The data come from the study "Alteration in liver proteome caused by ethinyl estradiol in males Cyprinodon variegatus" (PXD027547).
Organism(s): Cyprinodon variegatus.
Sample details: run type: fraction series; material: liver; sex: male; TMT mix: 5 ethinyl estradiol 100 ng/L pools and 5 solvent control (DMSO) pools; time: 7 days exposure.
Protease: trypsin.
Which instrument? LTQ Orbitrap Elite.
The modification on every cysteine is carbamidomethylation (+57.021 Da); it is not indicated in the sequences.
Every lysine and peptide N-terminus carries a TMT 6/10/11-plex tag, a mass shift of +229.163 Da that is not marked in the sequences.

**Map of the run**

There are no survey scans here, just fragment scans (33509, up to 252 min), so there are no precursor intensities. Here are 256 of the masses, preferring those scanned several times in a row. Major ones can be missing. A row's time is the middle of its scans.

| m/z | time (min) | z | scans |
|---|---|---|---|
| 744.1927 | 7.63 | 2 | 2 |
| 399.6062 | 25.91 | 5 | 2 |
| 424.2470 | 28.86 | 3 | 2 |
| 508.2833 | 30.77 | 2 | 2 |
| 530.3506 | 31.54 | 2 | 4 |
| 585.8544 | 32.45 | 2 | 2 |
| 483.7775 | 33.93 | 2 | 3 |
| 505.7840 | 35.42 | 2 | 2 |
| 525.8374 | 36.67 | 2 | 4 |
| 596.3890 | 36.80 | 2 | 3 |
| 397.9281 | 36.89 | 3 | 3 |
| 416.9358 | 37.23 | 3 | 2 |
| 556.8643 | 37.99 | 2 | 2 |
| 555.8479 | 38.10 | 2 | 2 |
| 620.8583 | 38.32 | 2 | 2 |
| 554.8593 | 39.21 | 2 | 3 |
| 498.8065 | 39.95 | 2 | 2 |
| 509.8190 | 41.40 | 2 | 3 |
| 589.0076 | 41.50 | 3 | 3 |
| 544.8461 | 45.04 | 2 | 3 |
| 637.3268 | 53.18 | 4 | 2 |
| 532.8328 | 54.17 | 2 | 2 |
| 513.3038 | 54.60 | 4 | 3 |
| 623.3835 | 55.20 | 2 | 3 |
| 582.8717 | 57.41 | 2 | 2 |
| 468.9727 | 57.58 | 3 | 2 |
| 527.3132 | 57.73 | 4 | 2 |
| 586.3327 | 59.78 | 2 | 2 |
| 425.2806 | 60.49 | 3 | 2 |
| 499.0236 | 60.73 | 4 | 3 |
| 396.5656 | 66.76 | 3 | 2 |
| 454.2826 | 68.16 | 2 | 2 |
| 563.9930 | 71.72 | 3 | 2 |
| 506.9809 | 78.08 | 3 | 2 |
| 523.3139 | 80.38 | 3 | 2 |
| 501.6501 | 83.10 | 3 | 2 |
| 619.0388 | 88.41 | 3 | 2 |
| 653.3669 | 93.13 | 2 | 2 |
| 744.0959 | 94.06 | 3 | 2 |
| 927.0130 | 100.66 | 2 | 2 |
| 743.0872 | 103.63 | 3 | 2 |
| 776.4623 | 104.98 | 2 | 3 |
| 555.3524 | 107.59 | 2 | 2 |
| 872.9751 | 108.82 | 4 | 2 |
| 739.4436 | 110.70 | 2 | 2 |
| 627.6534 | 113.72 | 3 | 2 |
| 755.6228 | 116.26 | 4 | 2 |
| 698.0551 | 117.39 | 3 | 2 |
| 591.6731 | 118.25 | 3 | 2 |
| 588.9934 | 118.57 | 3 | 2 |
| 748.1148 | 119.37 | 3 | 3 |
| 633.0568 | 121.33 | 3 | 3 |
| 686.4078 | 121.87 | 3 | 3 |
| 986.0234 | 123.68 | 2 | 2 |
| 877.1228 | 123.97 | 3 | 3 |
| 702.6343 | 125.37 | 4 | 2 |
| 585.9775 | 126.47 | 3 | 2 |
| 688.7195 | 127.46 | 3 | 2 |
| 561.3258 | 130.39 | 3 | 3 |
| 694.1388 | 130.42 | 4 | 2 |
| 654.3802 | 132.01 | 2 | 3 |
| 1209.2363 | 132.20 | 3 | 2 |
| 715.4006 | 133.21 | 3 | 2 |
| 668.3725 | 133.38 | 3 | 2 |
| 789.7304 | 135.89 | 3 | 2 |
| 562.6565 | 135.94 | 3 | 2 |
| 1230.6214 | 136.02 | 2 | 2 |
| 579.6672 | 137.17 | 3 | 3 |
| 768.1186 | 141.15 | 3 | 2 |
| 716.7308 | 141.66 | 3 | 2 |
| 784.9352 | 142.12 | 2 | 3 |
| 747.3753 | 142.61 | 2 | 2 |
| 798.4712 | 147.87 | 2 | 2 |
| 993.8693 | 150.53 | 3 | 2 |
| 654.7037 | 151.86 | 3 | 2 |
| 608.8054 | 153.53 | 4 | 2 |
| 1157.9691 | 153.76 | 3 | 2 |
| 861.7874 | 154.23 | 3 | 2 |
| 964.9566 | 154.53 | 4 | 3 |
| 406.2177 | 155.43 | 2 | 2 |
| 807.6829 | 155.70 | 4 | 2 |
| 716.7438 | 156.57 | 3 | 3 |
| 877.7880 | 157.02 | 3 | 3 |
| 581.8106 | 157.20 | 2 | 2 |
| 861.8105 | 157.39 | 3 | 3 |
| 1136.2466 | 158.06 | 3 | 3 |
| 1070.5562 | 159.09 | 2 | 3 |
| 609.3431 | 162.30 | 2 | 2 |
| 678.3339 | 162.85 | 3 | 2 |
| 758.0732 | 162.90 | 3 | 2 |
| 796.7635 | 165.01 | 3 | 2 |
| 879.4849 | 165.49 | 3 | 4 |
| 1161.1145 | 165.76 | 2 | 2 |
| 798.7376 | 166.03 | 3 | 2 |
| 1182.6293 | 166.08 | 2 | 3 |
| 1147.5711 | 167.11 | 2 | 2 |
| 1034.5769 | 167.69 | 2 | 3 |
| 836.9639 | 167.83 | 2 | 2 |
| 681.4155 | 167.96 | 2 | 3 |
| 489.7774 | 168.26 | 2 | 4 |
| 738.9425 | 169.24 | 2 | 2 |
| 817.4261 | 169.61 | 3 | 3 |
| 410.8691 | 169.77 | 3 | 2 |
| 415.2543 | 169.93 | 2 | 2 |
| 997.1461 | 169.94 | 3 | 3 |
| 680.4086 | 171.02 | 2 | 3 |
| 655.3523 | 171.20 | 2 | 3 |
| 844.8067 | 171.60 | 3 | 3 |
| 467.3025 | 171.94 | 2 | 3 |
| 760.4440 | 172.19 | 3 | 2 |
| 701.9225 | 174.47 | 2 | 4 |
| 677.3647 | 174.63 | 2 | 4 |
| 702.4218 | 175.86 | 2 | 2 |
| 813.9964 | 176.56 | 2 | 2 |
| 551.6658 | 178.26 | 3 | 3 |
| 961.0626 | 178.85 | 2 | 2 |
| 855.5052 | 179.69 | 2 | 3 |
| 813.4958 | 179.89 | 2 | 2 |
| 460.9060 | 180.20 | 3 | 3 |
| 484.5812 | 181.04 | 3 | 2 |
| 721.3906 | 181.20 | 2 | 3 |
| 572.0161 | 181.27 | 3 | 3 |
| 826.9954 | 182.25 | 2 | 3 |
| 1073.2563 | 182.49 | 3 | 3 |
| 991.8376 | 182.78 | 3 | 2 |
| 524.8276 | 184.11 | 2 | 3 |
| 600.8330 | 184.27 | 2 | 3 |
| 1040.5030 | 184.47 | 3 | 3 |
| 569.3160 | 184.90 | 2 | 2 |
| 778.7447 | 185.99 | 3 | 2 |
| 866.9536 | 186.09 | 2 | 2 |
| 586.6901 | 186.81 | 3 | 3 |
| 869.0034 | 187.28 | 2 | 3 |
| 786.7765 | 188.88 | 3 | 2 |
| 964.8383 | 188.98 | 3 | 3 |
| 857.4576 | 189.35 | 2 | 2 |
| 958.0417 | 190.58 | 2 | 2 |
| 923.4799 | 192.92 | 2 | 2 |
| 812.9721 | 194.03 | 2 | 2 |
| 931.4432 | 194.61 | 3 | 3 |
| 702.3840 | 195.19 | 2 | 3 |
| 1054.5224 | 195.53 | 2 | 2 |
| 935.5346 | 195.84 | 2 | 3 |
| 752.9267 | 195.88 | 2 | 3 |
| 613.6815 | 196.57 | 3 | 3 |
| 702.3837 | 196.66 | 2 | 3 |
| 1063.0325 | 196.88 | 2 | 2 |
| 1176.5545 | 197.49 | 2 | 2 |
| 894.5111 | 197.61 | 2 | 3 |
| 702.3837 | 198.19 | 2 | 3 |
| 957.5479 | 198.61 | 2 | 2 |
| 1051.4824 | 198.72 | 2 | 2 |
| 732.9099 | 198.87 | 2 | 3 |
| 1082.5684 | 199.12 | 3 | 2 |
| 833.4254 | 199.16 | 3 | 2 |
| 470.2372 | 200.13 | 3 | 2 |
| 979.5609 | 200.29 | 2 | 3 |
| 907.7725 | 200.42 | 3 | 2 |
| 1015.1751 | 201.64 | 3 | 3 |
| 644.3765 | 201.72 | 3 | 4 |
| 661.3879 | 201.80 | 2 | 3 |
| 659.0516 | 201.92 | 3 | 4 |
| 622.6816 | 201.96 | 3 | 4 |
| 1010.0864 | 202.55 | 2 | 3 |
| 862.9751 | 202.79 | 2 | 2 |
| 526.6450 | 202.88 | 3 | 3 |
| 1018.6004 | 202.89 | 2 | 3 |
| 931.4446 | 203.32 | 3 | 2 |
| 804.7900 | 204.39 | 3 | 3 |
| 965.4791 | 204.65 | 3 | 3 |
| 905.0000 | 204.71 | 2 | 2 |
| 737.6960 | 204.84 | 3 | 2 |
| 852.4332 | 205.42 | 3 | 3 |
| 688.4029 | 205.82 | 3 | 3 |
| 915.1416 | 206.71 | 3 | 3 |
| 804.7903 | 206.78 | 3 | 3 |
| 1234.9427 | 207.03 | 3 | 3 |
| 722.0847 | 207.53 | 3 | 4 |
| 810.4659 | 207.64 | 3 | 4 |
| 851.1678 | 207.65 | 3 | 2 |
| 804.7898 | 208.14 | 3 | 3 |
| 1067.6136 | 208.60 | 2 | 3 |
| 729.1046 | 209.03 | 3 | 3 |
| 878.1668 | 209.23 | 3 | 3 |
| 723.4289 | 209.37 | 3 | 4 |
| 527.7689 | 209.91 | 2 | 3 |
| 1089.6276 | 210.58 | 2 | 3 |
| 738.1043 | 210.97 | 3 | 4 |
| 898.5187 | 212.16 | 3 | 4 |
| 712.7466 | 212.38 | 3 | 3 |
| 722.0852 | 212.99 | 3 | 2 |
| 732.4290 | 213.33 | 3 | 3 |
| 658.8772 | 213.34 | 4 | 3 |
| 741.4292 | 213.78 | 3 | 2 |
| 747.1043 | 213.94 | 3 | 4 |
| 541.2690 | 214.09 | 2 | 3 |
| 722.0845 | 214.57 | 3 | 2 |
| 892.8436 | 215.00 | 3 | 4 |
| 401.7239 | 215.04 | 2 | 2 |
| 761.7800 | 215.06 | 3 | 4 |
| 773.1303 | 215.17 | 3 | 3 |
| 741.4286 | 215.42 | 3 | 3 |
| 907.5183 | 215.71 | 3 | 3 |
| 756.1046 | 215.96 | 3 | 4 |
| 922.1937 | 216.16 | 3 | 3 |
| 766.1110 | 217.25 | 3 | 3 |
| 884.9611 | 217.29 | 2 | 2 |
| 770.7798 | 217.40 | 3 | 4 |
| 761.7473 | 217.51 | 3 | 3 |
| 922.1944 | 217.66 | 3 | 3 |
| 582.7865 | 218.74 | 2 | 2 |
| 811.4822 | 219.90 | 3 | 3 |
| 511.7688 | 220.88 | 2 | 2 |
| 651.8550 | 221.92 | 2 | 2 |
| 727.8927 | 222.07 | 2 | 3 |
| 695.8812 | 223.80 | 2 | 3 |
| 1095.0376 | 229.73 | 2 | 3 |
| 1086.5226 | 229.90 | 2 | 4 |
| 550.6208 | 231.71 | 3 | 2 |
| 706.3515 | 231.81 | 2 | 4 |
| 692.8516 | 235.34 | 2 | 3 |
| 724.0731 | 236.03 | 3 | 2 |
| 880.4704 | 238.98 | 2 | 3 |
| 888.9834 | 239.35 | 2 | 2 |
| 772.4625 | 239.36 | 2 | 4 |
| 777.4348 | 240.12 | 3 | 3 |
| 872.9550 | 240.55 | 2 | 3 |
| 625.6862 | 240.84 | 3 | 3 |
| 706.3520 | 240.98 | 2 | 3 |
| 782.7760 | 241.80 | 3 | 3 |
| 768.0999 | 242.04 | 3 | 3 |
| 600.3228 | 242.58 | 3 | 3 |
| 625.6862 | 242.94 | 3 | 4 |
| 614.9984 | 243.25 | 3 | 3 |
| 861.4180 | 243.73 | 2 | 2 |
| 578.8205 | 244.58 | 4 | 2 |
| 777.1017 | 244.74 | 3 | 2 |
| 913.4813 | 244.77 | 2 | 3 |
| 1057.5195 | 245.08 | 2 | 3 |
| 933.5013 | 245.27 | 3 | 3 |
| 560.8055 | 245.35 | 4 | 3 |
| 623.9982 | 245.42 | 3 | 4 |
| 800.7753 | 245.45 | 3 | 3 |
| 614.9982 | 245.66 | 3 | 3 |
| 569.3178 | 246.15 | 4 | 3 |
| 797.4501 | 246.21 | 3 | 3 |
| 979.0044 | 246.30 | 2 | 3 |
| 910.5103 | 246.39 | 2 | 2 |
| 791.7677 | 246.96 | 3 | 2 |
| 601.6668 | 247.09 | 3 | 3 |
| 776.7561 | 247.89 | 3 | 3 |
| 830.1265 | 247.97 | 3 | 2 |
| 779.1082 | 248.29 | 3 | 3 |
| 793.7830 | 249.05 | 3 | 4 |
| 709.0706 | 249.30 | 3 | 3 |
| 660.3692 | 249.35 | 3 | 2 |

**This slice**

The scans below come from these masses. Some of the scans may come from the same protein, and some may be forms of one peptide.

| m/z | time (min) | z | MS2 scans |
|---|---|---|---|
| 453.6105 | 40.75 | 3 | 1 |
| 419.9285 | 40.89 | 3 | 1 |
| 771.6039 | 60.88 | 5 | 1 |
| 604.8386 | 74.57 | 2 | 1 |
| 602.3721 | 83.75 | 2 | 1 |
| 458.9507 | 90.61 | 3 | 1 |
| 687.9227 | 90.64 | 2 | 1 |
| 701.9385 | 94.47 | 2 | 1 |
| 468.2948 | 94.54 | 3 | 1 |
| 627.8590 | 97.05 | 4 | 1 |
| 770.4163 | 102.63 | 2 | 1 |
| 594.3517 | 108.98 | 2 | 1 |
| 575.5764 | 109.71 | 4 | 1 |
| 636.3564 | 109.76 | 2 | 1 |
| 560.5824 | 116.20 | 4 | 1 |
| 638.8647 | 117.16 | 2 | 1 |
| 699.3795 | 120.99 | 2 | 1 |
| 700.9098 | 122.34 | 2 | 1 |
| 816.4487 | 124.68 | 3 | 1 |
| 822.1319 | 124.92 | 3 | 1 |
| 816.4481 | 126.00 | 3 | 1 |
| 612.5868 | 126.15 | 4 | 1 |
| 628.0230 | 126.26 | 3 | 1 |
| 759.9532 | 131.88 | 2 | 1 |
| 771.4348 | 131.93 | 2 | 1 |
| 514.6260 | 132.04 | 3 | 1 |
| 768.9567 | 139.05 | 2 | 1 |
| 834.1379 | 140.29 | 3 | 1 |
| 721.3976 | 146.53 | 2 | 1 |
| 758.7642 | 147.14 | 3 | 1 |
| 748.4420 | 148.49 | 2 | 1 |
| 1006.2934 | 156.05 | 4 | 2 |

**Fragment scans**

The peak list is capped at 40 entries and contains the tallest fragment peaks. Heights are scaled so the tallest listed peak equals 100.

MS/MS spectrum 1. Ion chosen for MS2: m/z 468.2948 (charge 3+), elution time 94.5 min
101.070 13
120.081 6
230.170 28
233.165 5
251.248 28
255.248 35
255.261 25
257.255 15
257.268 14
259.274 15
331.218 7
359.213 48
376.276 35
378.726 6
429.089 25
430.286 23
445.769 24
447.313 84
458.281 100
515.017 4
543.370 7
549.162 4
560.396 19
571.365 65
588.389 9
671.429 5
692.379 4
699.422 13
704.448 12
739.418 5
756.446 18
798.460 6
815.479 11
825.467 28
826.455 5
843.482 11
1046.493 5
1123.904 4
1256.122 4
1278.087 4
Interpretation: EVLQGSLAK
How sure: 0.99
Protein: Ribosomal protein (A0A3Q2CH23)
Identified fragments: 101.070 = imm. Q, 230.170 = intact tag, 331.218 = a1, 359.213 = b1, 376.276 = y1, 430.286 = a2, 447.313 = y2, 458.281 = b2, 543.370 = a3, 560.396 = y3, 571.365 = b3, 671.429 = a4, 699.422 = b4, 704.448 = y5, 739.418 = b5-17, 756.446 = b5, 815.479 = y6-17, 825.467 = b6-18, 826.455 = b6-17, 843.482 = b6

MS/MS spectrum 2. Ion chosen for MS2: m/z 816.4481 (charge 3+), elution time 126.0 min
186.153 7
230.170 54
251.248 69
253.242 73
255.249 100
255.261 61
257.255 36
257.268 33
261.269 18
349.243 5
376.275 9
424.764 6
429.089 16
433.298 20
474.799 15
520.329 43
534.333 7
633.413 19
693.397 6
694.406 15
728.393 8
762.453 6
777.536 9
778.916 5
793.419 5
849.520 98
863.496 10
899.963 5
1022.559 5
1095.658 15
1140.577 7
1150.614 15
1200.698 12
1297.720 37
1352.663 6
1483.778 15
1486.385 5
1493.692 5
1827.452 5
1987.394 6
Interpretation: FKDVFSN[Deamidated]GETTELSGK
How sure: 0.98
Protein: Dehydrogenase/reductase (SDR family) member 1 (A0A3Q2CI36)
Identified fragments: 230.170 = intact tag, 349.243 = a1, 376.275 = y1, 433.298 = y2, 474.799 = b4^2+, 520.329 = y3, 633.413 = y4, 762.453 = y5, 849.520 = b3, 863.496 = y6, 1095.658 = b5, 1150.614 = y9, 1297.720 = b7, 1352.663 = y11, 1483.778 = b9

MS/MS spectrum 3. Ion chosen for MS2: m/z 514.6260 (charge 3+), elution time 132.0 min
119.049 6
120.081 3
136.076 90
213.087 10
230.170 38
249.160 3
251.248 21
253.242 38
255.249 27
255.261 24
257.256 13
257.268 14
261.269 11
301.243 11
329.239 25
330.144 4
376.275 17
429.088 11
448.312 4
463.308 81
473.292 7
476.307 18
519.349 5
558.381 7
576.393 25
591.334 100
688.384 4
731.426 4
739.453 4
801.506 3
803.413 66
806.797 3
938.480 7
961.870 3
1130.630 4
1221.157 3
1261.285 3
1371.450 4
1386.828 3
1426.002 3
Interpretation: VFDPDYLSK
How sure: 0.99
Protein: Acid ceramidase N-terminal domain-containing protein (A0A3Q2DD85)
Identified fragments: 120.081 = imm. F, 136.076 = imm. Y, 213.087 = DP internal, 230.170 = intact tag, 301.243 = a1, 329.239 = b1, 376.275 = y1, 448.312 = a2, 463.308 = y2, 476.307 = b2, 558.381 = y3-18, 576.393 = y3, 591.334 = b3, 688.384 = b4, 739.453 = y4, 803.413 = b5

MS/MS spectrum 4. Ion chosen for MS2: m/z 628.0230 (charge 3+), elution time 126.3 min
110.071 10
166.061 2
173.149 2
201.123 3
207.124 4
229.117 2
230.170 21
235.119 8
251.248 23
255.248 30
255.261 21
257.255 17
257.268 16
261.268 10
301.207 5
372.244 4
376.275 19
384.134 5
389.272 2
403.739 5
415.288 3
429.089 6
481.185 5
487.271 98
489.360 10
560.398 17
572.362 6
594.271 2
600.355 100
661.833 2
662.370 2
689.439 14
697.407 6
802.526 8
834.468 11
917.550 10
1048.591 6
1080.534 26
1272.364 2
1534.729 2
Interpretation: AADLPHMDIEALK
How sure: 0.99
Protein: Ribosomal protein (A0A3Q2CH23)
Identified fragments: 110.071 = imm. H, 201.123 = DL-28 internal, 207.124 = PH-28 internal, 229.117 = DL internal, 230.170 = intact tag, 235.119 = PH internal, 301.207 = b1, 372.244 = b2, 376.275 = y1, 384.134 = HMD internal, 481.185 = PHMD internal, 487.271 = b3, 489.360 = y2, 560.398 = y3, 572.362 = a4, 594.271 = PHMDI internal, 600.355 = b4, 661.833 = b10^2+, 689.439 = y4, 697.407 = b5, 802.526 = y5, 834.468 = b6, 917.550 = y6, 1048.591 = y7, 1080.534 = b8

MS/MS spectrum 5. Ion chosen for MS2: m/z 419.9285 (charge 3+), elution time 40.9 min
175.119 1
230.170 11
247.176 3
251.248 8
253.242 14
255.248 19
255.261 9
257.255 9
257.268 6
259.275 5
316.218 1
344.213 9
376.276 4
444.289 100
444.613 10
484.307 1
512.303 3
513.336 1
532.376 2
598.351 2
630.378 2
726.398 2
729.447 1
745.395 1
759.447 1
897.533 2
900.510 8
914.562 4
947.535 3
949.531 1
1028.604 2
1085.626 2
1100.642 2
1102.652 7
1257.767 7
Interpretation: NPAVDRK
How sure: 0.90
Protein: Cystathionine beta-synthase (A0A3Q2D3F5)
Identified fragments: 230.170 = intact tag, 316.218 = a1, 344.213 = b1, 376.276 = y1, 484.307 = a3, 512.303 = b3, 532.376 = y2, 630.378 = y3-17, 726.398 = b5, 729.447 = y4-17, 897.533 = y6-17, 914.562 = y6, 1257.767 = prec

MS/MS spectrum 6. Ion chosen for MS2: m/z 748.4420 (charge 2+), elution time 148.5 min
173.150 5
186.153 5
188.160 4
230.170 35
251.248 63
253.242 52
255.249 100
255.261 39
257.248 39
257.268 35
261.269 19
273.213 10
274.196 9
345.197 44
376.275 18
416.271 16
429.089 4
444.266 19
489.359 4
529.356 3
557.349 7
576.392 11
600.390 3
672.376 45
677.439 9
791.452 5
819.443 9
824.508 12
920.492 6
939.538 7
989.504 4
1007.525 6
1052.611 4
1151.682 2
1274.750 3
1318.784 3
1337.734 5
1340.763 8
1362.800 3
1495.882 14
Interpretation: DVLDFTSLK
How sure: 0.99
Protein: Dehydrogenase/reductase (SDR family) member 1 (A0A3Q2CI36)
Identified fragments: 230.170 = intact tag, 345.197 = b1, 376.275 = y1, 416.271 = a2, 444.266 = b2, 489.359 = y2, 529.356 = a3, 557.349 = b3, 576.392 = y3, 672.376 = b4, 677.439 = y4, 791.452 = a5, 819.443 = b5, 824.508 = y5, 920.492 = b6, 939.538 = y6, 1007.525 = b7, 1052.611 = y7, 1151.682 = y8, 1495.882 = prec

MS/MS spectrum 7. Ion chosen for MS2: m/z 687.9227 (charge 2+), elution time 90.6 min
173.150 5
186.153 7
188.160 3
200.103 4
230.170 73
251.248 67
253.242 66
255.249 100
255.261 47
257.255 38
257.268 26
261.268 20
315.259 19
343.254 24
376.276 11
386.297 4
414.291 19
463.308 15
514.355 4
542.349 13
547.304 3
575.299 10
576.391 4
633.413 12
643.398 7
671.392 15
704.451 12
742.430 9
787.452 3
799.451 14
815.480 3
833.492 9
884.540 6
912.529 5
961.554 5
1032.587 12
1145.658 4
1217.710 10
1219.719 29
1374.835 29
Interpretation: LAQEAGLSK
How sure: 0.99
Protein: Histidine triad nucleotide binding protein 1 (A0A3Q2GJD5)
Identified fragments: 230.170 = intact tag, 315.259 = a1, 343.254 = b1, 376.276 = y1, 386.297 = a2, 414.291 = b2, 463.308 = y2, 514.355 = a3, 542.349 = b3, 576.391 = y3, 633.413 = y4, 643.398 = a4, 671.392 = b4, 704.451 = y5, 742.430 = b5, 799.451 = b6, 815.480 = y6-18, 833.492 = y6, 884.540 = a7, 912.529 = b7, 961.554 = y7, 1032.587 = y8, 1374.835 = prec

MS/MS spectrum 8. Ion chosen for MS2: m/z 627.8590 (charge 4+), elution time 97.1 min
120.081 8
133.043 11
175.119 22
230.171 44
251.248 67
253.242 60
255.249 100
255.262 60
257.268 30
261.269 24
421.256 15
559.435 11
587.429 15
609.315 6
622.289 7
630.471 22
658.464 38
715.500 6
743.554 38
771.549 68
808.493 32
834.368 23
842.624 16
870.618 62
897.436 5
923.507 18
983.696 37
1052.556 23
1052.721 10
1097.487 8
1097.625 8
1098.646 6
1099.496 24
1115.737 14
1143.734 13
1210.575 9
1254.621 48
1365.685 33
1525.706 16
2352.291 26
Interpretation: KAIVICPTDEDFKER
How sure: 0.99
Protein: Heterogeneous nuclear ribonucleoprotein U like 1 (A0A3Q2GG10)
Identified fragments: 120.081 = imm. F, 133.043 = imm. C(cam), 175.119 = y1, 230.171 = intact tag, 559.435 = a1, 587.429 = b1, 630.471 = a2, 658.464 = b2, 743.554 = a3, 771.549 = b3, 808.493 = y4, 842.624 = a4, 870.618 = b4, 923.507 = y5, 983.696 = b5, 1052.556 = y6, 1115.737 = a6, 1143.734 = b6, 1365.685 = y9, 1525.706 = y10

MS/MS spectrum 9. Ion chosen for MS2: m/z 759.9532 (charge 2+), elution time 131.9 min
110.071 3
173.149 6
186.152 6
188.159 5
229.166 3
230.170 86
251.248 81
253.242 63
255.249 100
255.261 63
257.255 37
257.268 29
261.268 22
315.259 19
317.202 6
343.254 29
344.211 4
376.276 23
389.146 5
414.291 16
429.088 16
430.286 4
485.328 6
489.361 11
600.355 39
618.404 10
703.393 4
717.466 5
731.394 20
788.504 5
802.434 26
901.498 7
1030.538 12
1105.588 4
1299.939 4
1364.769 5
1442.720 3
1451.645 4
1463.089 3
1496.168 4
Interpretation: LAADMAVELK
How sure: 0.99
Protein: Dehydrogenase/reductase (SDR family) member 1 (A0A3Q2CI36)
Identified fragments: 230.170 = intact tag, 315.259 = a1, 343.254 = b1, 376.276 = y1, 389.146 = AADM internal, 414.291 = b2, 485.328 = b3, 489.361 = y2, 600.355 = b4, 618.404 = y3, 717.466 = y4, 731.394 = b5, 788.504 = y5, 802.434 = b6, 901.498 = b7, 1030.538 = b8

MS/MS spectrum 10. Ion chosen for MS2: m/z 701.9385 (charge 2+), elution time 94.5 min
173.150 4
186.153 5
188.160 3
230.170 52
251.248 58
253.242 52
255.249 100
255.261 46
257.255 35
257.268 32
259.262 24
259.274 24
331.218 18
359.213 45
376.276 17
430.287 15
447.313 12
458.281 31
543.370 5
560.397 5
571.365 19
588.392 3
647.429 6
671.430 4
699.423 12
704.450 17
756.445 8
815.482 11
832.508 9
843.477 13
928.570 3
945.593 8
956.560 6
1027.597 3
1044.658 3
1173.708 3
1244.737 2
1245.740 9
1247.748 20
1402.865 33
Same neutral mass as scan 1, at another charge and at about the same time. Shared peaks include that scan's b3, b4, b5, b6, y1, y2, y3 and y5.
Interpretation: EVLQGSLAK
How sure: 0.99
Protein: Ribosomal protein (A0A3Q2CH23)
Identified fragments: 230.170 = intact tag, 331.218 = a1, 359.213 = b1, 376.276 = y1, 430.287 = a2, 447.313 = y2, 458.281 = b2, 543.370 = a3, 560.397 = y3, 571.365 = b3, 647.429 = y4, 671.430 = a4, 699.423 = b4, 704.450 = y5, 756.445 = b5, 815.482 = y6-17, 832.508 = y6, 843.477 = b6, 928.570 = y7-17, 945.593 = y7, 956.560 = b7, 1027.597 = b8, 1044.658 = y8, 1402.865 = prec

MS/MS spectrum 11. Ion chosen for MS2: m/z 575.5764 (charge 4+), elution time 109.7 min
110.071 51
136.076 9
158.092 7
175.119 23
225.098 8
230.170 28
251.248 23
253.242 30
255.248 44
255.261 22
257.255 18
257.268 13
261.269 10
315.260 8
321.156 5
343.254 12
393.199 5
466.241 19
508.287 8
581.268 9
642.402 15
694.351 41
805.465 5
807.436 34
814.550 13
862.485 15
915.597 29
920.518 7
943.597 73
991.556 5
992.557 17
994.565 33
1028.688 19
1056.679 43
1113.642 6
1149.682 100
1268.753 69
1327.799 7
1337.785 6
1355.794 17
Interpretation: LKNEIPDSHILDQYR
How sure: 0.99
Protein: Cystathionine beta-synthase (A0A3Q2D3F5)
Identified fragments: 110.071 = imm. H, 136.076 = imm. Y, 158.092 = y1-17, 175.119 = y1, 225.098 = SH internal, 230.170 = intact tag, 315.260 = a1, 321.156 = y2-17, 343.254 = b1, 466.241 = y3, 581.268 = y4, 694.351 = y5, 807.436 = y6, 814.550 = b3, 915.597 = a4, 943.597 = b4, 1028.688 = a5, 1056.679 = b5, 1268.753 = b7, 1327.799 = a8, 1337.785 = b8-18, 1355.794 = b8
Likely also present: LIGEYGLR (2+, m/z 575.35): 508.287 = y4, 642.402 = b4, 805.465 = b5, 862.485 = b6

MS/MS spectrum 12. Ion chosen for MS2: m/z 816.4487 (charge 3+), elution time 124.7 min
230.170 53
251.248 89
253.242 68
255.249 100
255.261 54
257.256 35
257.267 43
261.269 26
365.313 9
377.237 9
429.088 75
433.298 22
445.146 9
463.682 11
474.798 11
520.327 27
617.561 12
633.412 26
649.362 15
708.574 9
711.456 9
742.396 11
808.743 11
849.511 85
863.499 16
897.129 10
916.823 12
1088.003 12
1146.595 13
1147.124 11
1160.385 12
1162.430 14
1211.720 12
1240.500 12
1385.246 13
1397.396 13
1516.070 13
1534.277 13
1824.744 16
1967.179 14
The same precursor as scan 2. Shared peaks include scan 2's b4^2+, y2, y3, y4 and y6.
Interpretation: FKDVFSN[Deamidated]GETTELSGK
How sure: 0.90
Protein: Dehydrogenase/reductase (SDR family) member 1 (A0A3Q2CI36)
Identified fragments: 230.170 = intact tag, 377.237 = b1, 433.298 = y2, 474.798 = b4^2+, 520.327 = y3, 633.412 = y4, 649.362 = b7^2+, 742.396 = b9^2+, 863.499 = y6

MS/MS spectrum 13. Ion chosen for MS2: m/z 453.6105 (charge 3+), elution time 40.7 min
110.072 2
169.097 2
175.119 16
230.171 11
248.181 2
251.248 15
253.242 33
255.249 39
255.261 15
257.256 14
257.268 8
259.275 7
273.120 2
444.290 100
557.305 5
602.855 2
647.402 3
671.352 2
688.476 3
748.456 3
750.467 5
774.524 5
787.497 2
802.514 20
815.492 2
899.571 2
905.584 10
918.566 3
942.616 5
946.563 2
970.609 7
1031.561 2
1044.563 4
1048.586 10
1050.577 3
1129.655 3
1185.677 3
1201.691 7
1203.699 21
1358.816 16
Interpretation: TKNPAVDR
How sure: 0.99
Protein: Cystathionine beta-synthase (A0A3Q2D3F5)
Identified fragments: 175.119 = y1, 230.171 = intact tag, 273.120 = y2-17, 557.305 = y5, 671.352 = y6, 688.476 = b2, 774.524 = a3, 802.514 = b3, 899.571 = b4, 942.616 = a5, 970.609 = b5, 1358.816 = prec

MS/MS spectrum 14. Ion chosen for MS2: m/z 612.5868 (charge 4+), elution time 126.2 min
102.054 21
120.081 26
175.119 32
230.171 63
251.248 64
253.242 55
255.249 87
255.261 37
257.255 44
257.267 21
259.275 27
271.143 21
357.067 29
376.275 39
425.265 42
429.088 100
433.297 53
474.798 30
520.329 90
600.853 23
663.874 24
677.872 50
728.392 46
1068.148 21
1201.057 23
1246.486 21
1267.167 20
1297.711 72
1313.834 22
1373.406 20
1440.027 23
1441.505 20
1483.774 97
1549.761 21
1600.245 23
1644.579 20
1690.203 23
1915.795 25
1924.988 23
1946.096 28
Same neutral mass as scan 2, at another charge and at about the same time. Shared peaks include that scan's b4^2+, b7, b9, y1, y2 and y3.
Interpretation: FKDVFSN[Deamidated]GETTELSGK
How sure: 0.95
Protein: Dehydrogenase/reductase (SDR family) member 1 (A0A3Q2CI36)
Identified fragments: 102.054 = imm. E, 120.081 = imm. F, 230.171 = intact tag, 376.275 = y1, 425.265 = b3^2+, 433.297 = y2, 474.798 = b4^2+, 520.329 = y3, 677.872 = b8^2+, 1297.711 = b7, 1483.774 = b9

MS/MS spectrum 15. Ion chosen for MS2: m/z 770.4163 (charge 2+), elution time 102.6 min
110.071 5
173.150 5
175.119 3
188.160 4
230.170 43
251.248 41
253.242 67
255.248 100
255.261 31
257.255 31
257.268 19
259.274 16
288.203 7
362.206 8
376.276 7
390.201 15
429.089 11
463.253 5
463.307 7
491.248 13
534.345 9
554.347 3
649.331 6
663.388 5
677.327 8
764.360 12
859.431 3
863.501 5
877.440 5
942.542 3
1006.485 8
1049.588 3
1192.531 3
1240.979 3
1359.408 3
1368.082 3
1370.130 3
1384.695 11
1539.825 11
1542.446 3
Interpretation: CTWSLEASK
How sure: 0.99
Protein: Cystathionine beta-synthase (A0A3Q2D3F5)
Identified fragments: 230.170 = intact tag, 362.206 = a1, 376.276 = y1, 390.201 = b1, 463.253 = a2, 463.307 = y2, 491.248 = b2, 534.345 = y3, 649.331 = a3, 663.388 = y4, 677.327 = b3, 764.360 = b4, 859.431 = b5-18, 863.501 = y6, 877.440 = b5, 1006.485 = b6, 1049.588 = y7, 1539.825 = prec

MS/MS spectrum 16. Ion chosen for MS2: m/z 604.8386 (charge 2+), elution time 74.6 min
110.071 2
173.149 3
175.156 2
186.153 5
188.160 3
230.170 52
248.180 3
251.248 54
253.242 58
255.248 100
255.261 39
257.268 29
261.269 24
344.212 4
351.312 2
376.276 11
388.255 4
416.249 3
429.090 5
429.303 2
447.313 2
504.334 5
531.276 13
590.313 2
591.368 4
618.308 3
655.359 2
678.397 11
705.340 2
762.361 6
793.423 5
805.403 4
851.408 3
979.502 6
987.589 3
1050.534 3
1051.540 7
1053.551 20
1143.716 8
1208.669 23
Interpretation: WDSSGAK
How sure: 0.90
Protein: peptidyl-tRNA hydrolase (A0A3Q2EES4)
Identified fragments: 230.170 = intact tag, 376.276 = y1, 388.255 = a1, 416.249 = b1, 429.303 = y2-18, 447.313 = y2, 504.334 = y3, 531.276 = b2, 590.313 = a3, 591.368 = y4, 618.308 = b3, 678.397 = y5, 705.340 = b4, 762.361 = b5, 793.423 = y6, 1208.669 = prec

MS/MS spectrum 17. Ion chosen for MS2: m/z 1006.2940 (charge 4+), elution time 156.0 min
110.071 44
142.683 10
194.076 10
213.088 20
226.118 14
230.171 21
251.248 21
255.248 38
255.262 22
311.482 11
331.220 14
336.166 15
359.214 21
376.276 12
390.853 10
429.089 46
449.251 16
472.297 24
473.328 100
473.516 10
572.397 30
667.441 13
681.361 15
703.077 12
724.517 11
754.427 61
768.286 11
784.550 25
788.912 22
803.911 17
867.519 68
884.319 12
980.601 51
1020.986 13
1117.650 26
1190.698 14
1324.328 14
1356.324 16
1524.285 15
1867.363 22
Interpretation: EIPANLIHEDDQCVAFPDISPQAPTHILVVPK
How sure: 0.90
Protein: Histidine triad nucleotide binding protein 1 (A0A3Q2GJD5)
Identified fragments: 110.071 = imm. H, 213.088 = PD internal, 226.118 = PQ internal, 230.171 = intact tag, 331.220 = a1, 336.166 = PTH internal, 359.214 = b1, 376.276 = y1, 449.251 = PTHI internal, 472.297 = b2, 473.328 = y2, 572.397 = y3, 681.361 = b10^2+, 754.427 = b5, 784.550 = y5, 867.519 = b6, 980.601 = b7, 1117.650 = b8

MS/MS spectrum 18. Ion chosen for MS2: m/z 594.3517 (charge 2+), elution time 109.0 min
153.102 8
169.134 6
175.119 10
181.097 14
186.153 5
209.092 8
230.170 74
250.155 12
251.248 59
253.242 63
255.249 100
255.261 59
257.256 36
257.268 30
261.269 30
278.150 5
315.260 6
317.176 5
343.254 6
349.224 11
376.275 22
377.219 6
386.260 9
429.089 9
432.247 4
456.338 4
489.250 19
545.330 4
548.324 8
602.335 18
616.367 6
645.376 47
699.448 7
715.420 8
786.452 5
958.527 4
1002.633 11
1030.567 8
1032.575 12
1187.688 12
Interpretation: GSDLLANLR
How sure: 0.90
Protein: Dipeptidyl-peptidase 7 (A0A3Q2D890)
Identified fragments: 175.119 = y1, 230.170 = intact tag, 489.250 = b3, 602.335 = b4, 699.448 = y6, 715.420 = b5, 786.452 = b6, 1187.688 = prec

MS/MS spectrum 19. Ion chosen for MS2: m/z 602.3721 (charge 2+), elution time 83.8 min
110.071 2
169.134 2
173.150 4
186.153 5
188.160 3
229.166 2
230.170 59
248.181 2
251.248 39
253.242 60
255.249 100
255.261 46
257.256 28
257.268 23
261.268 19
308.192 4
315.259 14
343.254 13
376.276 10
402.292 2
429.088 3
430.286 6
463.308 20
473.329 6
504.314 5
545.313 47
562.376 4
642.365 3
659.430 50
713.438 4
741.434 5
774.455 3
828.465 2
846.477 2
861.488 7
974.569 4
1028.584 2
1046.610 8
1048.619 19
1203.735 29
Interpretation: LSDPVSK
How sure: 0.99
Protein: Cystathionine beta-synthase (A0A3Q2D3F5)
Identified fragments: 230.170 = intact tag, 315.259 = a1, 343.254 = b1, 376.276 = y1, 402.292 = a2, 430.286 = b2, 463.308 = y2, 545.313 = b3, 562.376 = y3, 642.365 = b4, 659.430 = y4, 713.438 = a5, 741.434 = b5, 774.455 = y5, 828.465 = b6, 861.488 = y6, 1203.735 = prec

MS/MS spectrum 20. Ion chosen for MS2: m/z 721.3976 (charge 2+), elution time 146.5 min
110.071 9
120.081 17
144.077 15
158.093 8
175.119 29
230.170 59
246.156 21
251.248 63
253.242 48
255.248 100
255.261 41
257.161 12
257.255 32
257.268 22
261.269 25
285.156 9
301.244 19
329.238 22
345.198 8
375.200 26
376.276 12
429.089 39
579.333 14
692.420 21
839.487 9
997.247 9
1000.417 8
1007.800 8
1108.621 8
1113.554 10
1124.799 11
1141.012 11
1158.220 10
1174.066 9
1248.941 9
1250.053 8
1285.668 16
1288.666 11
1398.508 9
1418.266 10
Interpretation: VYSLFLDEAR
How sure: 0.99
Protein: RuvB-like helicase (A0A3Q2D7M0)
Identified fragments: 120.081 = imm. F, 158.093 = y1-17, 175.119 = y1, 230.170 = intact tag, 246.156 = y2, 301.244 = a1, 329.238 = b1, 375.200 = y3, 579.333 = b3, 692.420 = b4, 839.487 = b5, 1113.554 = y9

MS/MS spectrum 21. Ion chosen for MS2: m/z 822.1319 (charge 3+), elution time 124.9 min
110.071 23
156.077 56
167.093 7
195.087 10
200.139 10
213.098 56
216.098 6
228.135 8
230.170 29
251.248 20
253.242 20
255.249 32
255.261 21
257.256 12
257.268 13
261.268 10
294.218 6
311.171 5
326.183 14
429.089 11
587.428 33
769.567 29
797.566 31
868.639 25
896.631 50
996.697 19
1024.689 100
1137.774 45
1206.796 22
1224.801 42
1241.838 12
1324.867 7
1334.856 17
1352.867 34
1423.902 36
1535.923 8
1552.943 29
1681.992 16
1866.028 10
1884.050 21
Interpretation: KPIVQLSQAEESDAALLGH
How sure: 0.99
Protein: Histidine triad nucleotide binding protein 1 (A0A3Q2GJD5)
Identified fragments: 110.071 = imm. H, 156.077 = y1, 195.087 = y2-18, 200.139 = VQ-28 internal, 213.098 = y2, 216.098 = SQ internal, 228.135 = VQ internal, 230.170 = intact tag, 294.218 = b1^2+, 326.183 = y3, 587.428 = b1, 769.567 = a3, 797.566 = b3, 868.639 = a4, 896.631 = b4, 996.697 = a5, 1024.689 = b5, 1137.774 = b6, 1206.796 = b7-18, 1224.801 = b7, 1324.867 = a8, 1334.856 = b8-18, 1352.867 = b8, 1423.902 = b9, 1535.923 = b10-17, 1552.943 = b10, 1681.992 = b11, 1866.028 = b13-18, 1884.050 = b13

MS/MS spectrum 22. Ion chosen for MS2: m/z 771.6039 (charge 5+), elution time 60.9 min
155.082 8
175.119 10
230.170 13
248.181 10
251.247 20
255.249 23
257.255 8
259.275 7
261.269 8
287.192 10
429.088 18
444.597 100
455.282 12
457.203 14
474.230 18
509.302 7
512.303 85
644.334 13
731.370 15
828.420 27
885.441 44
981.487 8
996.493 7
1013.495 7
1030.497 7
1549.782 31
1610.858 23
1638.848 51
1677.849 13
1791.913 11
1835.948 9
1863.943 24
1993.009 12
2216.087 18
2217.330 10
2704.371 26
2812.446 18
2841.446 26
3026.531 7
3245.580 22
Interpretation: GYQTGSHFSVPSLGSTGSTAACNAPVPSFNLKR
How sure: 0.60
Next best: PAPQQNQRPGPQQNQRPGPPQNQRPGPQQNQR with an M+1 precursor 0.15
Protein: Family with sequence similarity 124 member A (A0A3Q2EJW2), if the peptide is right
Identified fragments for the first candidate: 175.119 = y1, 230.170 = intact tag, 287.192 = b1, 981.487 = b18-18^2+, 1638.848 = y30^2+, 1835.948 = b16

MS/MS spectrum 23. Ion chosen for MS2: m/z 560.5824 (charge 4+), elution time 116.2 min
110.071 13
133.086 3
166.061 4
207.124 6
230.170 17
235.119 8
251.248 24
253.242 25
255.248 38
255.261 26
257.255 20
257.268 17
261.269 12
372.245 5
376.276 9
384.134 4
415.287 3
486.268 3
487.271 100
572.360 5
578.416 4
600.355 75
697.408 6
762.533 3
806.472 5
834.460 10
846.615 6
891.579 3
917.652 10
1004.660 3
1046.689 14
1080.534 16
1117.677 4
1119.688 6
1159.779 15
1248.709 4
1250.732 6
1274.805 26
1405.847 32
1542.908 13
Against scan 4, this peptide measures about 357.25 Da heavier. Recurring here: that scan's b2, b3, b4, b5, b6, b8 and y1. Moved by the same mass: scan 4's y2 to 846.615 (y3 here), y3 to 917.652 (y4 here), y4 to 1046.689 (y5 here), y5 to 1159.779 (y6 here), y6 to 1274.805 (y7 here).
Interpretation: AADLPHMDIEALKK
How sure: 0.99
Protein: Ribosomal protein (A0A3Q2CH23)
Identified fragments: 110.071 = imm. H, 207.124 = PH-28 internal, 230.170 = intact tag, 235.119 = PH internal, 372.245 = b2, 376.276 = y1, 384.134 = HMD internal, 487.271 = b3, 572.360 = a4, 600.355 = b4, 697.408 = b5, 806.472 = a6, 834.460 = b6, 846.615 = y3, 917.652 = y4, 1046.689 = y5, 1080.534 = b8, 1159.779 = y6, 1274.805 = y7, 1405.847 = y8, 1542.908 = y9

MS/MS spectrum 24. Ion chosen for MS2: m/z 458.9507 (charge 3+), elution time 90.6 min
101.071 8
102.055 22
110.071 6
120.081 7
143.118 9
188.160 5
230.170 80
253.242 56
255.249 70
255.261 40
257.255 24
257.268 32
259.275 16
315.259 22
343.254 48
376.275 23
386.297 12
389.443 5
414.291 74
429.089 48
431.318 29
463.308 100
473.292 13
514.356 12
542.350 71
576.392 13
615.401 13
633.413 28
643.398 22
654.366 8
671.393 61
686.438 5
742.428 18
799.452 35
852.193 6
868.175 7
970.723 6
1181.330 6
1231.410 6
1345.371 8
Same neutral mass as scan 7, in a different charge state and at about the same time. Shared peaks include scan 7's b3, b4, b5, b6, y1, y2, y3 and y4.
Interpretation: LAQEAGLSK
How sure: 0.99
Protein: Histidine triad nucleotide binding protein 1 (A0A3Q2GJD5)
Identified fragments: 101.071 = imm. Q, 102.055 = imm. E, 230.170 = intact tag, 315.259 = a1, 343.254 = b1, 376.275 = y1, 386.297 = a2, 414.291 = b2, 463.308 = y2, 514.356 = a3, 542.350 = b3, 576.392 = y3, 615.401 = y4-18, 633.413 = y4, 643.398 = a4, 654.366 = b4-17, 671.393 = b4, 686.438 = y5-18, 742.428 = b5, 799.452 = b6

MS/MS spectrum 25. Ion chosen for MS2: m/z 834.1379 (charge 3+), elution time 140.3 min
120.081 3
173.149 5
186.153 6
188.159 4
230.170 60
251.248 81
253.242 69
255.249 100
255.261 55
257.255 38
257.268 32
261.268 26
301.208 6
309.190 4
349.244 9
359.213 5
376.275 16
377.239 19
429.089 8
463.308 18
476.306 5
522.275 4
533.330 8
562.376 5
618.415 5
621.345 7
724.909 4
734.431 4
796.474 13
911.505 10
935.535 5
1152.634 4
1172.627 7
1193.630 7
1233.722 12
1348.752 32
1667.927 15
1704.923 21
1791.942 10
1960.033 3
Interpretation: FVGIKDDDQLDSFVSK
How sure: 0.99
Protein: Thioredoxin, mitochondrial (A0A3Q2DV83)
Identified fragments: 120.081 = imm. F, 230.170 = intact tag, 349.244 = a1, 376.275 = y1, 377.239 = b1, 463.308 = y2, 476.306 = b2, 533.330 = b3, 562.376 = y3, 796.474 = y5, 911.505 = y6, 1233.722 = b7, 1348.752 = b8, 1704.923 = b11, 1791.942 = b12

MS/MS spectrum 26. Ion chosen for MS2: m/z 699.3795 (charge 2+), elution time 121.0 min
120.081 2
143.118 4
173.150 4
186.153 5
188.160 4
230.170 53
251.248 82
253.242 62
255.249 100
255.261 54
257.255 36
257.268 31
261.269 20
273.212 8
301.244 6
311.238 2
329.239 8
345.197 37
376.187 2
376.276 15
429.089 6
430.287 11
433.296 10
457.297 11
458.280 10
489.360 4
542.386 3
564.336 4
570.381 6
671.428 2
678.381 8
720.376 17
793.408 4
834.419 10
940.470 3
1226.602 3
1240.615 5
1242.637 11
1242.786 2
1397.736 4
Interpretation: DIFDNMGK
How sure: 0.99
Protein: Dehydrogenase/reductase (SDR family) member 1 (A0A3Q2CI36)
Identified fragments: 120.081 = imm. F, 230.170 = intact tag, 345.197 = b1, 376.276 = y1, 430.287 = a2, 433.296 = y2, 458.280 = b2, 564.336 = y3, 678.381 = y4, 720.376 = b4, 793.408 = y5, 834.419 = b5, 940.470 = y6

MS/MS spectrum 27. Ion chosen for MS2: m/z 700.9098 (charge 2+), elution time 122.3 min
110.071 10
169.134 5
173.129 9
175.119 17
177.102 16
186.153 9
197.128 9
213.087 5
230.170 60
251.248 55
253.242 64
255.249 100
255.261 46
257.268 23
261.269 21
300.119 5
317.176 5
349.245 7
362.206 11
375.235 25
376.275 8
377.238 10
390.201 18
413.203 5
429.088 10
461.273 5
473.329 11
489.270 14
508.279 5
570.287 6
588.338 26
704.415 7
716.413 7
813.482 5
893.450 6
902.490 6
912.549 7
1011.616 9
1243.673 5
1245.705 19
Interpretation: CVVILPDSIR
How sure: 0.99
Protein: Cystathionine beta-synthase (A0A3Q2D3F5)
Identified fragments: 175.119 = y1, 230.170 = intact tag, 300.119 = PDS internal, 362.206 = a1, 375.235 = y3, 390.201 = b1, 413.203 = LPDS internal, 461.273 = a2, 489.270 = b2, 570.287 = y5-17, 588.338 = b3, 813.482 = y7, 912.549 = y8, 1011.616 = y9

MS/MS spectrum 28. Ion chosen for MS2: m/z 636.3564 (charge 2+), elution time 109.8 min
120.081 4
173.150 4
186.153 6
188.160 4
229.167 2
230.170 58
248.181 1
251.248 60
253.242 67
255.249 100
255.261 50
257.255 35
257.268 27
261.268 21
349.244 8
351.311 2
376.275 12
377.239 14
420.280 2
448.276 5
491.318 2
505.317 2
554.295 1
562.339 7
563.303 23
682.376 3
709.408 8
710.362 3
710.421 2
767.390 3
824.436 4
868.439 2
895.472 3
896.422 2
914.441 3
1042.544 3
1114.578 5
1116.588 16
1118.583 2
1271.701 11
Interpretation: FADFGEK
How sure: 0.99
Protein: Heterogeneous nuclear ribonucleoprotein U like 1 (A0A3Q2GG10)
Identified fragments: 120.081 = imm. F, 230.170 = intact tag, 349.244 = a1, 376.275 = y1, 377.239 = b1, 420.280 = a2, 448.276 = b2, 505.317 = y2, 562.339 = y3, 563.303 = b3, 709.408 = y4, 767.390 = b5, 824.436 = y5, 895.472 = y6, 1271.701 = prec

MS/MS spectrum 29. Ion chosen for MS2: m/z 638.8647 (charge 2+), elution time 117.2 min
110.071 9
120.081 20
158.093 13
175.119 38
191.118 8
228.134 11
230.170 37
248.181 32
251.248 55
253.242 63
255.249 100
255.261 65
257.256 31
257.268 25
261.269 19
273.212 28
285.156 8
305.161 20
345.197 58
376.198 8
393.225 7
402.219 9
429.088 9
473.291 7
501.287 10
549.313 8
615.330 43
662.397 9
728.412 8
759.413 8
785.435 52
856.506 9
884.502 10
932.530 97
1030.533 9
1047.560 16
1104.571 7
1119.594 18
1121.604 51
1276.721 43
Interpretation: N[Deamidated]GVNLGVAFR
How sure: 0.99
Protein: Heterogeneous nuclear ribonucleoprotein U like 1 (A0A3Q2GG10)
Identified fragments: 120.081 = imm. F, 158.093 = y1-17, 175.119 = y1, 228.134 = GVA internal, 230.170 = intact tag, 285.156 = NLG internal, 305.161 = y2-17, 345.197 = b1, 376.198 = y3-17, 393.225 = y3, 402.219 = b2, 473.291 = a3, 501.287 = b3, 549.313 = y5, 615.330 = b4, 662.397 = y6, 728.412 = b5, 759.413 = y7-17, 785.435 = b6, 856.506 = a7, 884.502 = b7, 932.530 = y9, 1276.721 = prec

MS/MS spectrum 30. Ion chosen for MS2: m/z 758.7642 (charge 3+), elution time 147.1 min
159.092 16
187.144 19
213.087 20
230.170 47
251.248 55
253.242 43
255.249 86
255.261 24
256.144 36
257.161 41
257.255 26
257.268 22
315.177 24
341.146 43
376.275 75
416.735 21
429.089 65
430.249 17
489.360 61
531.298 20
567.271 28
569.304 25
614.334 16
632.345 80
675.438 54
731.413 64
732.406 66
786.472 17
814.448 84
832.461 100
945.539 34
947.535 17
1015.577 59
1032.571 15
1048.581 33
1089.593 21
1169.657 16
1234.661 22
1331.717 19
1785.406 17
Interpretation: AETTVTLSGVAPDQWIK
How sure: 0.99
Protein: Aminopeptidase (A0A3Q2E5U5)
Identified fragments: 159.092 = imm. W, 213.087 = PD internal, 230.170 = intact tag, 341.146 = PDQ internal, 376.275 = y1, 430.249 = b2, 489.360 = y2, 531.298 = b3, 614.334 = b4-18, 632.345 = b4, 675.438 = y3, 731.413 = b5, 786.472 = y4-17, 814.448 = b6-18, 832.461 = b6, 945.539 = b7, 1015.577 = y6, 1032.571 = b8, 1089.593 = b9

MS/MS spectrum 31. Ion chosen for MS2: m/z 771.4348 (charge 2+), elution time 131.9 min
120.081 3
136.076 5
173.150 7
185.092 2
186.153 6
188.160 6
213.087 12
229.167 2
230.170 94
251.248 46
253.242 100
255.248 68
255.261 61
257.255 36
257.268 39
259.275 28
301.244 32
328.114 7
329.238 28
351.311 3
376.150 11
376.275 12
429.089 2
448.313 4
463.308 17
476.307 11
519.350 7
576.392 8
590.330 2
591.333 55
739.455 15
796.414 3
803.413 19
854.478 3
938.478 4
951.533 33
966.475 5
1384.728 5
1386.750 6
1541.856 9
Same neutral mass as scan 3, at another charge and at about the same time. The peaks in common include scan 3's b1, b2, b3, b5, y1, y2, y3 and y4.
Interpretation: VFDPDYLSK
How sure: 0.99
Protein: Acid ceramidase N-terminal domain-containing protein (A0A3Q2DD85)
Identified fragments: 120.081 = imm. F, 136.076 = imm. Y, 230.170 = intact tag, 301.244 = a1, 328.114 = DPD internal, 329.238 = b1, 376.150 = PDY internal, 376.275 = y1, 448.313 = a2, 463.308 = y2, 476.307 = b2, 576.392 = y3, 591.333 = b3, 739.455 = y4, 803.413 = b5, 854.478 = y5, 938.478 = a6, 951.533 = y6, 966.475 = b6, 1541.856 = prec

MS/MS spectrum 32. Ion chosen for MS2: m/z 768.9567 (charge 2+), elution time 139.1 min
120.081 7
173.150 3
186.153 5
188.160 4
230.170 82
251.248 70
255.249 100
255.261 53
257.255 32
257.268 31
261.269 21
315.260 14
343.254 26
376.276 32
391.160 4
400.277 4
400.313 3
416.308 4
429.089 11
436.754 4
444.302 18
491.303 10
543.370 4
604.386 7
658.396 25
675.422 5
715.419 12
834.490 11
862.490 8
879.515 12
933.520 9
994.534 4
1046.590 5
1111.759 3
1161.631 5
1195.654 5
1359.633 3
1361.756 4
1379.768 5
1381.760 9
Interpretation: LTVDGFAIDK
How sure: 0.99
Protein: Aminopeptidase (A0A3Q2E5U5)
Identified fragments: 120.081 = imm. F, 230.170 = intact tag, 315.260 = a1, 343.254 = b1, 376.276 = y1, 391.160 = DGFA internal, 416.308 = a2, 444.302 = b2, 491.303 = y2, 543.370 = b3, 604.386 = y3, 658.396 = b4, 675.422 = y4, 715.419 = b5, 834.490 = a6, 862.490 = b6, 879.515 = y6, 933.520 = b7, 994.534 = y7, 1161.631 = b9

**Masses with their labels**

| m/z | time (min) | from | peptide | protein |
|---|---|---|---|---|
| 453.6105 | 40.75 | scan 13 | TKNPAVDR | Cystathionine beta-synthase (A0A3Q2D3F5) |
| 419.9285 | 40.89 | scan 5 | NPAVDRK | Cystathionine beta-synthase (A0A3Q2D3F5) |
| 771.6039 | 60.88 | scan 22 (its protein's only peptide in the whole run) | GYQTGSHFSVPSLGSTGSTAACNAPVPSFNLKR (uncertain) | Family with sequence similarity 124 member A (A0A3Q2EJW2), if the peptide is right (rests on one peptide) |
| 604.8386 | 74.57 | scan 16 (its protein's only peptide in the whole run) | WDSSGAK | peptidyl-tRNA hydrolase (A0A3Q2EES4) (rests on one peptide) |
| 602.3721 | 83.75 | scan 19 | LSDPVSK | Cystathionine beta-synthase (A0A3Q2D3F5) |
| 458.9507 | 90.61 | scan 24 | LAQEAGLSK | Histidine triad nucleotide binding protein 1 (A0A3Q2GJD5) |
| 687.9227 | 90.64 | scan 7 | LAQEAGLSK | Histidine triad nucleotide binding protein 1 (A0A3Q2GJD5) |
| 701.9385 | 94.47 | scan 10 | EVLQGSLAK | Ribosomal protein (A0A3Q2CH23) |
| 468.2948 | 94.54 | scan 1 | EVLQGSLAK | Ribosomal protein (A0A3Q2CH23) |
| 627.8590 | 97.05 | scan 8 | KAIVICPTDEDFKER | Heterogeneous nuclear ribonucleoprotein U like 1 (A0A3Q2GG10) |
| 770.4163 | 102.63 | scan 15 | CTWSLEASK | Cystathionine beta-synthase (A0A3Q2D3F5) |
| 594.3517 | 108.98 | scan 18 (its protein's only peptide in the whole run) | GSDLLANLR | Dipeptidyl-peptidase 7 (A0A3Q2D890) (rests on one peptide) |
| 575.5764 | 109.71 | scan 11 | LKNEIPDSHILDQYR | Cystathionine beta-synthase (A0A3Q2D3F5) |
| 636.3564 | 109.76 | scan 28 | FADFGEK | Heterogeneous nuclear ribonucleoprotein U like 1 (A0A3Q2GG10) |
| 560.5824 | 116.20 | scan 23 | AADLPHMDIEALKK | Ribosomal protein (A0A3Q2CH23) |
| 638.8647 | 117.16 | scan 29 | N[Deamidated]GVNLGVAFR | Heterogeneous nuclear ribonucleoprotein U like 1 (A0A3Q2GG10) |
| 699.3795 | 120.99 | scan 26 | DIFDNMGK | Dehydrogenase/reductase (SDR family) member 1 (A0A3Q2CI36) |
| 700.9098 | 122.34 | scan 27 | CVVILPDSIR | Cystathionine beta-synthase (A0A3Q2D3F5) |
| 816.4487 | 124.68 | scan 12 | FKDVFSN[Deamidated]GETTELSGK | Dehydrogenase/reductase (SDR family) member 1 (A0A3Q2CI36) |
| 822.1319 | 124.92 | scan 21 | KPIVQLSQAEESDAALLGH | Histidine triad nucleotide binding protein 1 (A0A3Q2GJD5) |
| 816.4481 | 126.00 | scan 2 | FKDVFSN[Deamidated]GETTELSGK | Dehydrogenase/reductase (SDR family) member 1 (A0A3Q2CI36) |
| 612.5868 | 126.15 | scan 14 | FKDVFSN[Deamidated]GETTELSGK | Dehydrogenase/reductase (SDR family) member 1 (A0A3Q2CI36) |
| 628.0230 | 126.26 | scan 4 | AADLPHMDIEALK | Ribosomal protein (A0A3Q2CH23) |
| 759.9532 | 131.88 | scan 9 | LAADMAVELK | Dehydrogenase/reductase (SDR family) member 1 (A0A3Q2CI36) |
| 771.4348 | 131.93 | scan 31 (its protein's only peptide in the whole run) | VFDPDYLSK | Acid ceramidase N-terminal domain-containing protein (A0A3Q2DD85) (rests on one peptide) |
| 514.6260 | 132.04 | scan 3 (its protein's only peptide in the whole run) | VFDPDYLSK | Acid ceramidase N-terminal domain-containing protein (A0A3Q2DD85) (rests on one peptide) |
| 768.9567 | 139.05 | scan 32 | LTVDGFAIDK | Aminopeptidase (A0A3Q2E5U5) |
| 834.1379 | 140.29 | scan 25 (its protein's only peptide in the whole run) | FVGIKDDDQLDSFVSK | Thioredoxin, mitochondrial (A0A3Q2DV83) (rests on one peptide) |
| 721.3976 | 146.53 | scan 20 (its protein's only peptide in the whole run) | VYSLFLDEAR | RuvB-like helicase (A0A3Q2D7M0) (rests on one peptide) |
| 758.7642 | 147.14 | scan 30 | AETTVTLSGVAPDQWIK | Aminopeptidase (A0A3Q2E5U5) |
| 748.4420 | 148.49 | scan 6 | DVLDFTSLK | Dehydrogenase/reductase (SDR family) member 1 (A0A3Q2CI36) |
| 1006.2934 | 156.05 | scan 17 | EIPANLIHEDDQCVAFPDISPQAPTHILVVPK | Histidine triad nucleotide binding protein 1 (A0A3Q2GJD5) |

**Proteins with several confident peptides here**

- Scans 1, 4, 10 and 23: 3 peptides of Ribosomal protein (A0A3Q2CH23). These scans cover residues 15-23 and 78-91 of its 216 residues.
- Scans 2, 6, 9, 12, 14 and 26: 4 peptides of Dehydrogenase/reductase (SDR family) member 1 (A0A3Q2CI36). These scans cover residues 97-104, 171-180, 216-231 and 254-262 of its 296 residues.
- Scans 5, 11, 13, 15, 19 and 27: 6 peptides of Cystathionine beta-synthase (A0A3Q2D3F5). These scans cover residues 58-66, 76-84, 234-248, 394-403 and 499-505 of its 584 residues.
- Scans 7, 17, 21 and 24: 3 peptides of Histidine triad nucleotide binding protein 1 (A0A3Q2GJD5). These scans cover residues 26-76 and 84-92 of its 126 residues.
- Scans 8, 28 and 29: 3 peptides of Heterogeneous nuclear ribonucleoprotein U like 1 (A0A3Q2GG10). These scans cover residues 232-238, 264-273 and 443-457 of its 717 residues.
- Scans 30 and 32: 2 peptides of Aminopeptidase (A0A3Q2E5U5). These scans cover residues 579-595 and 869-878 of its 932 residues.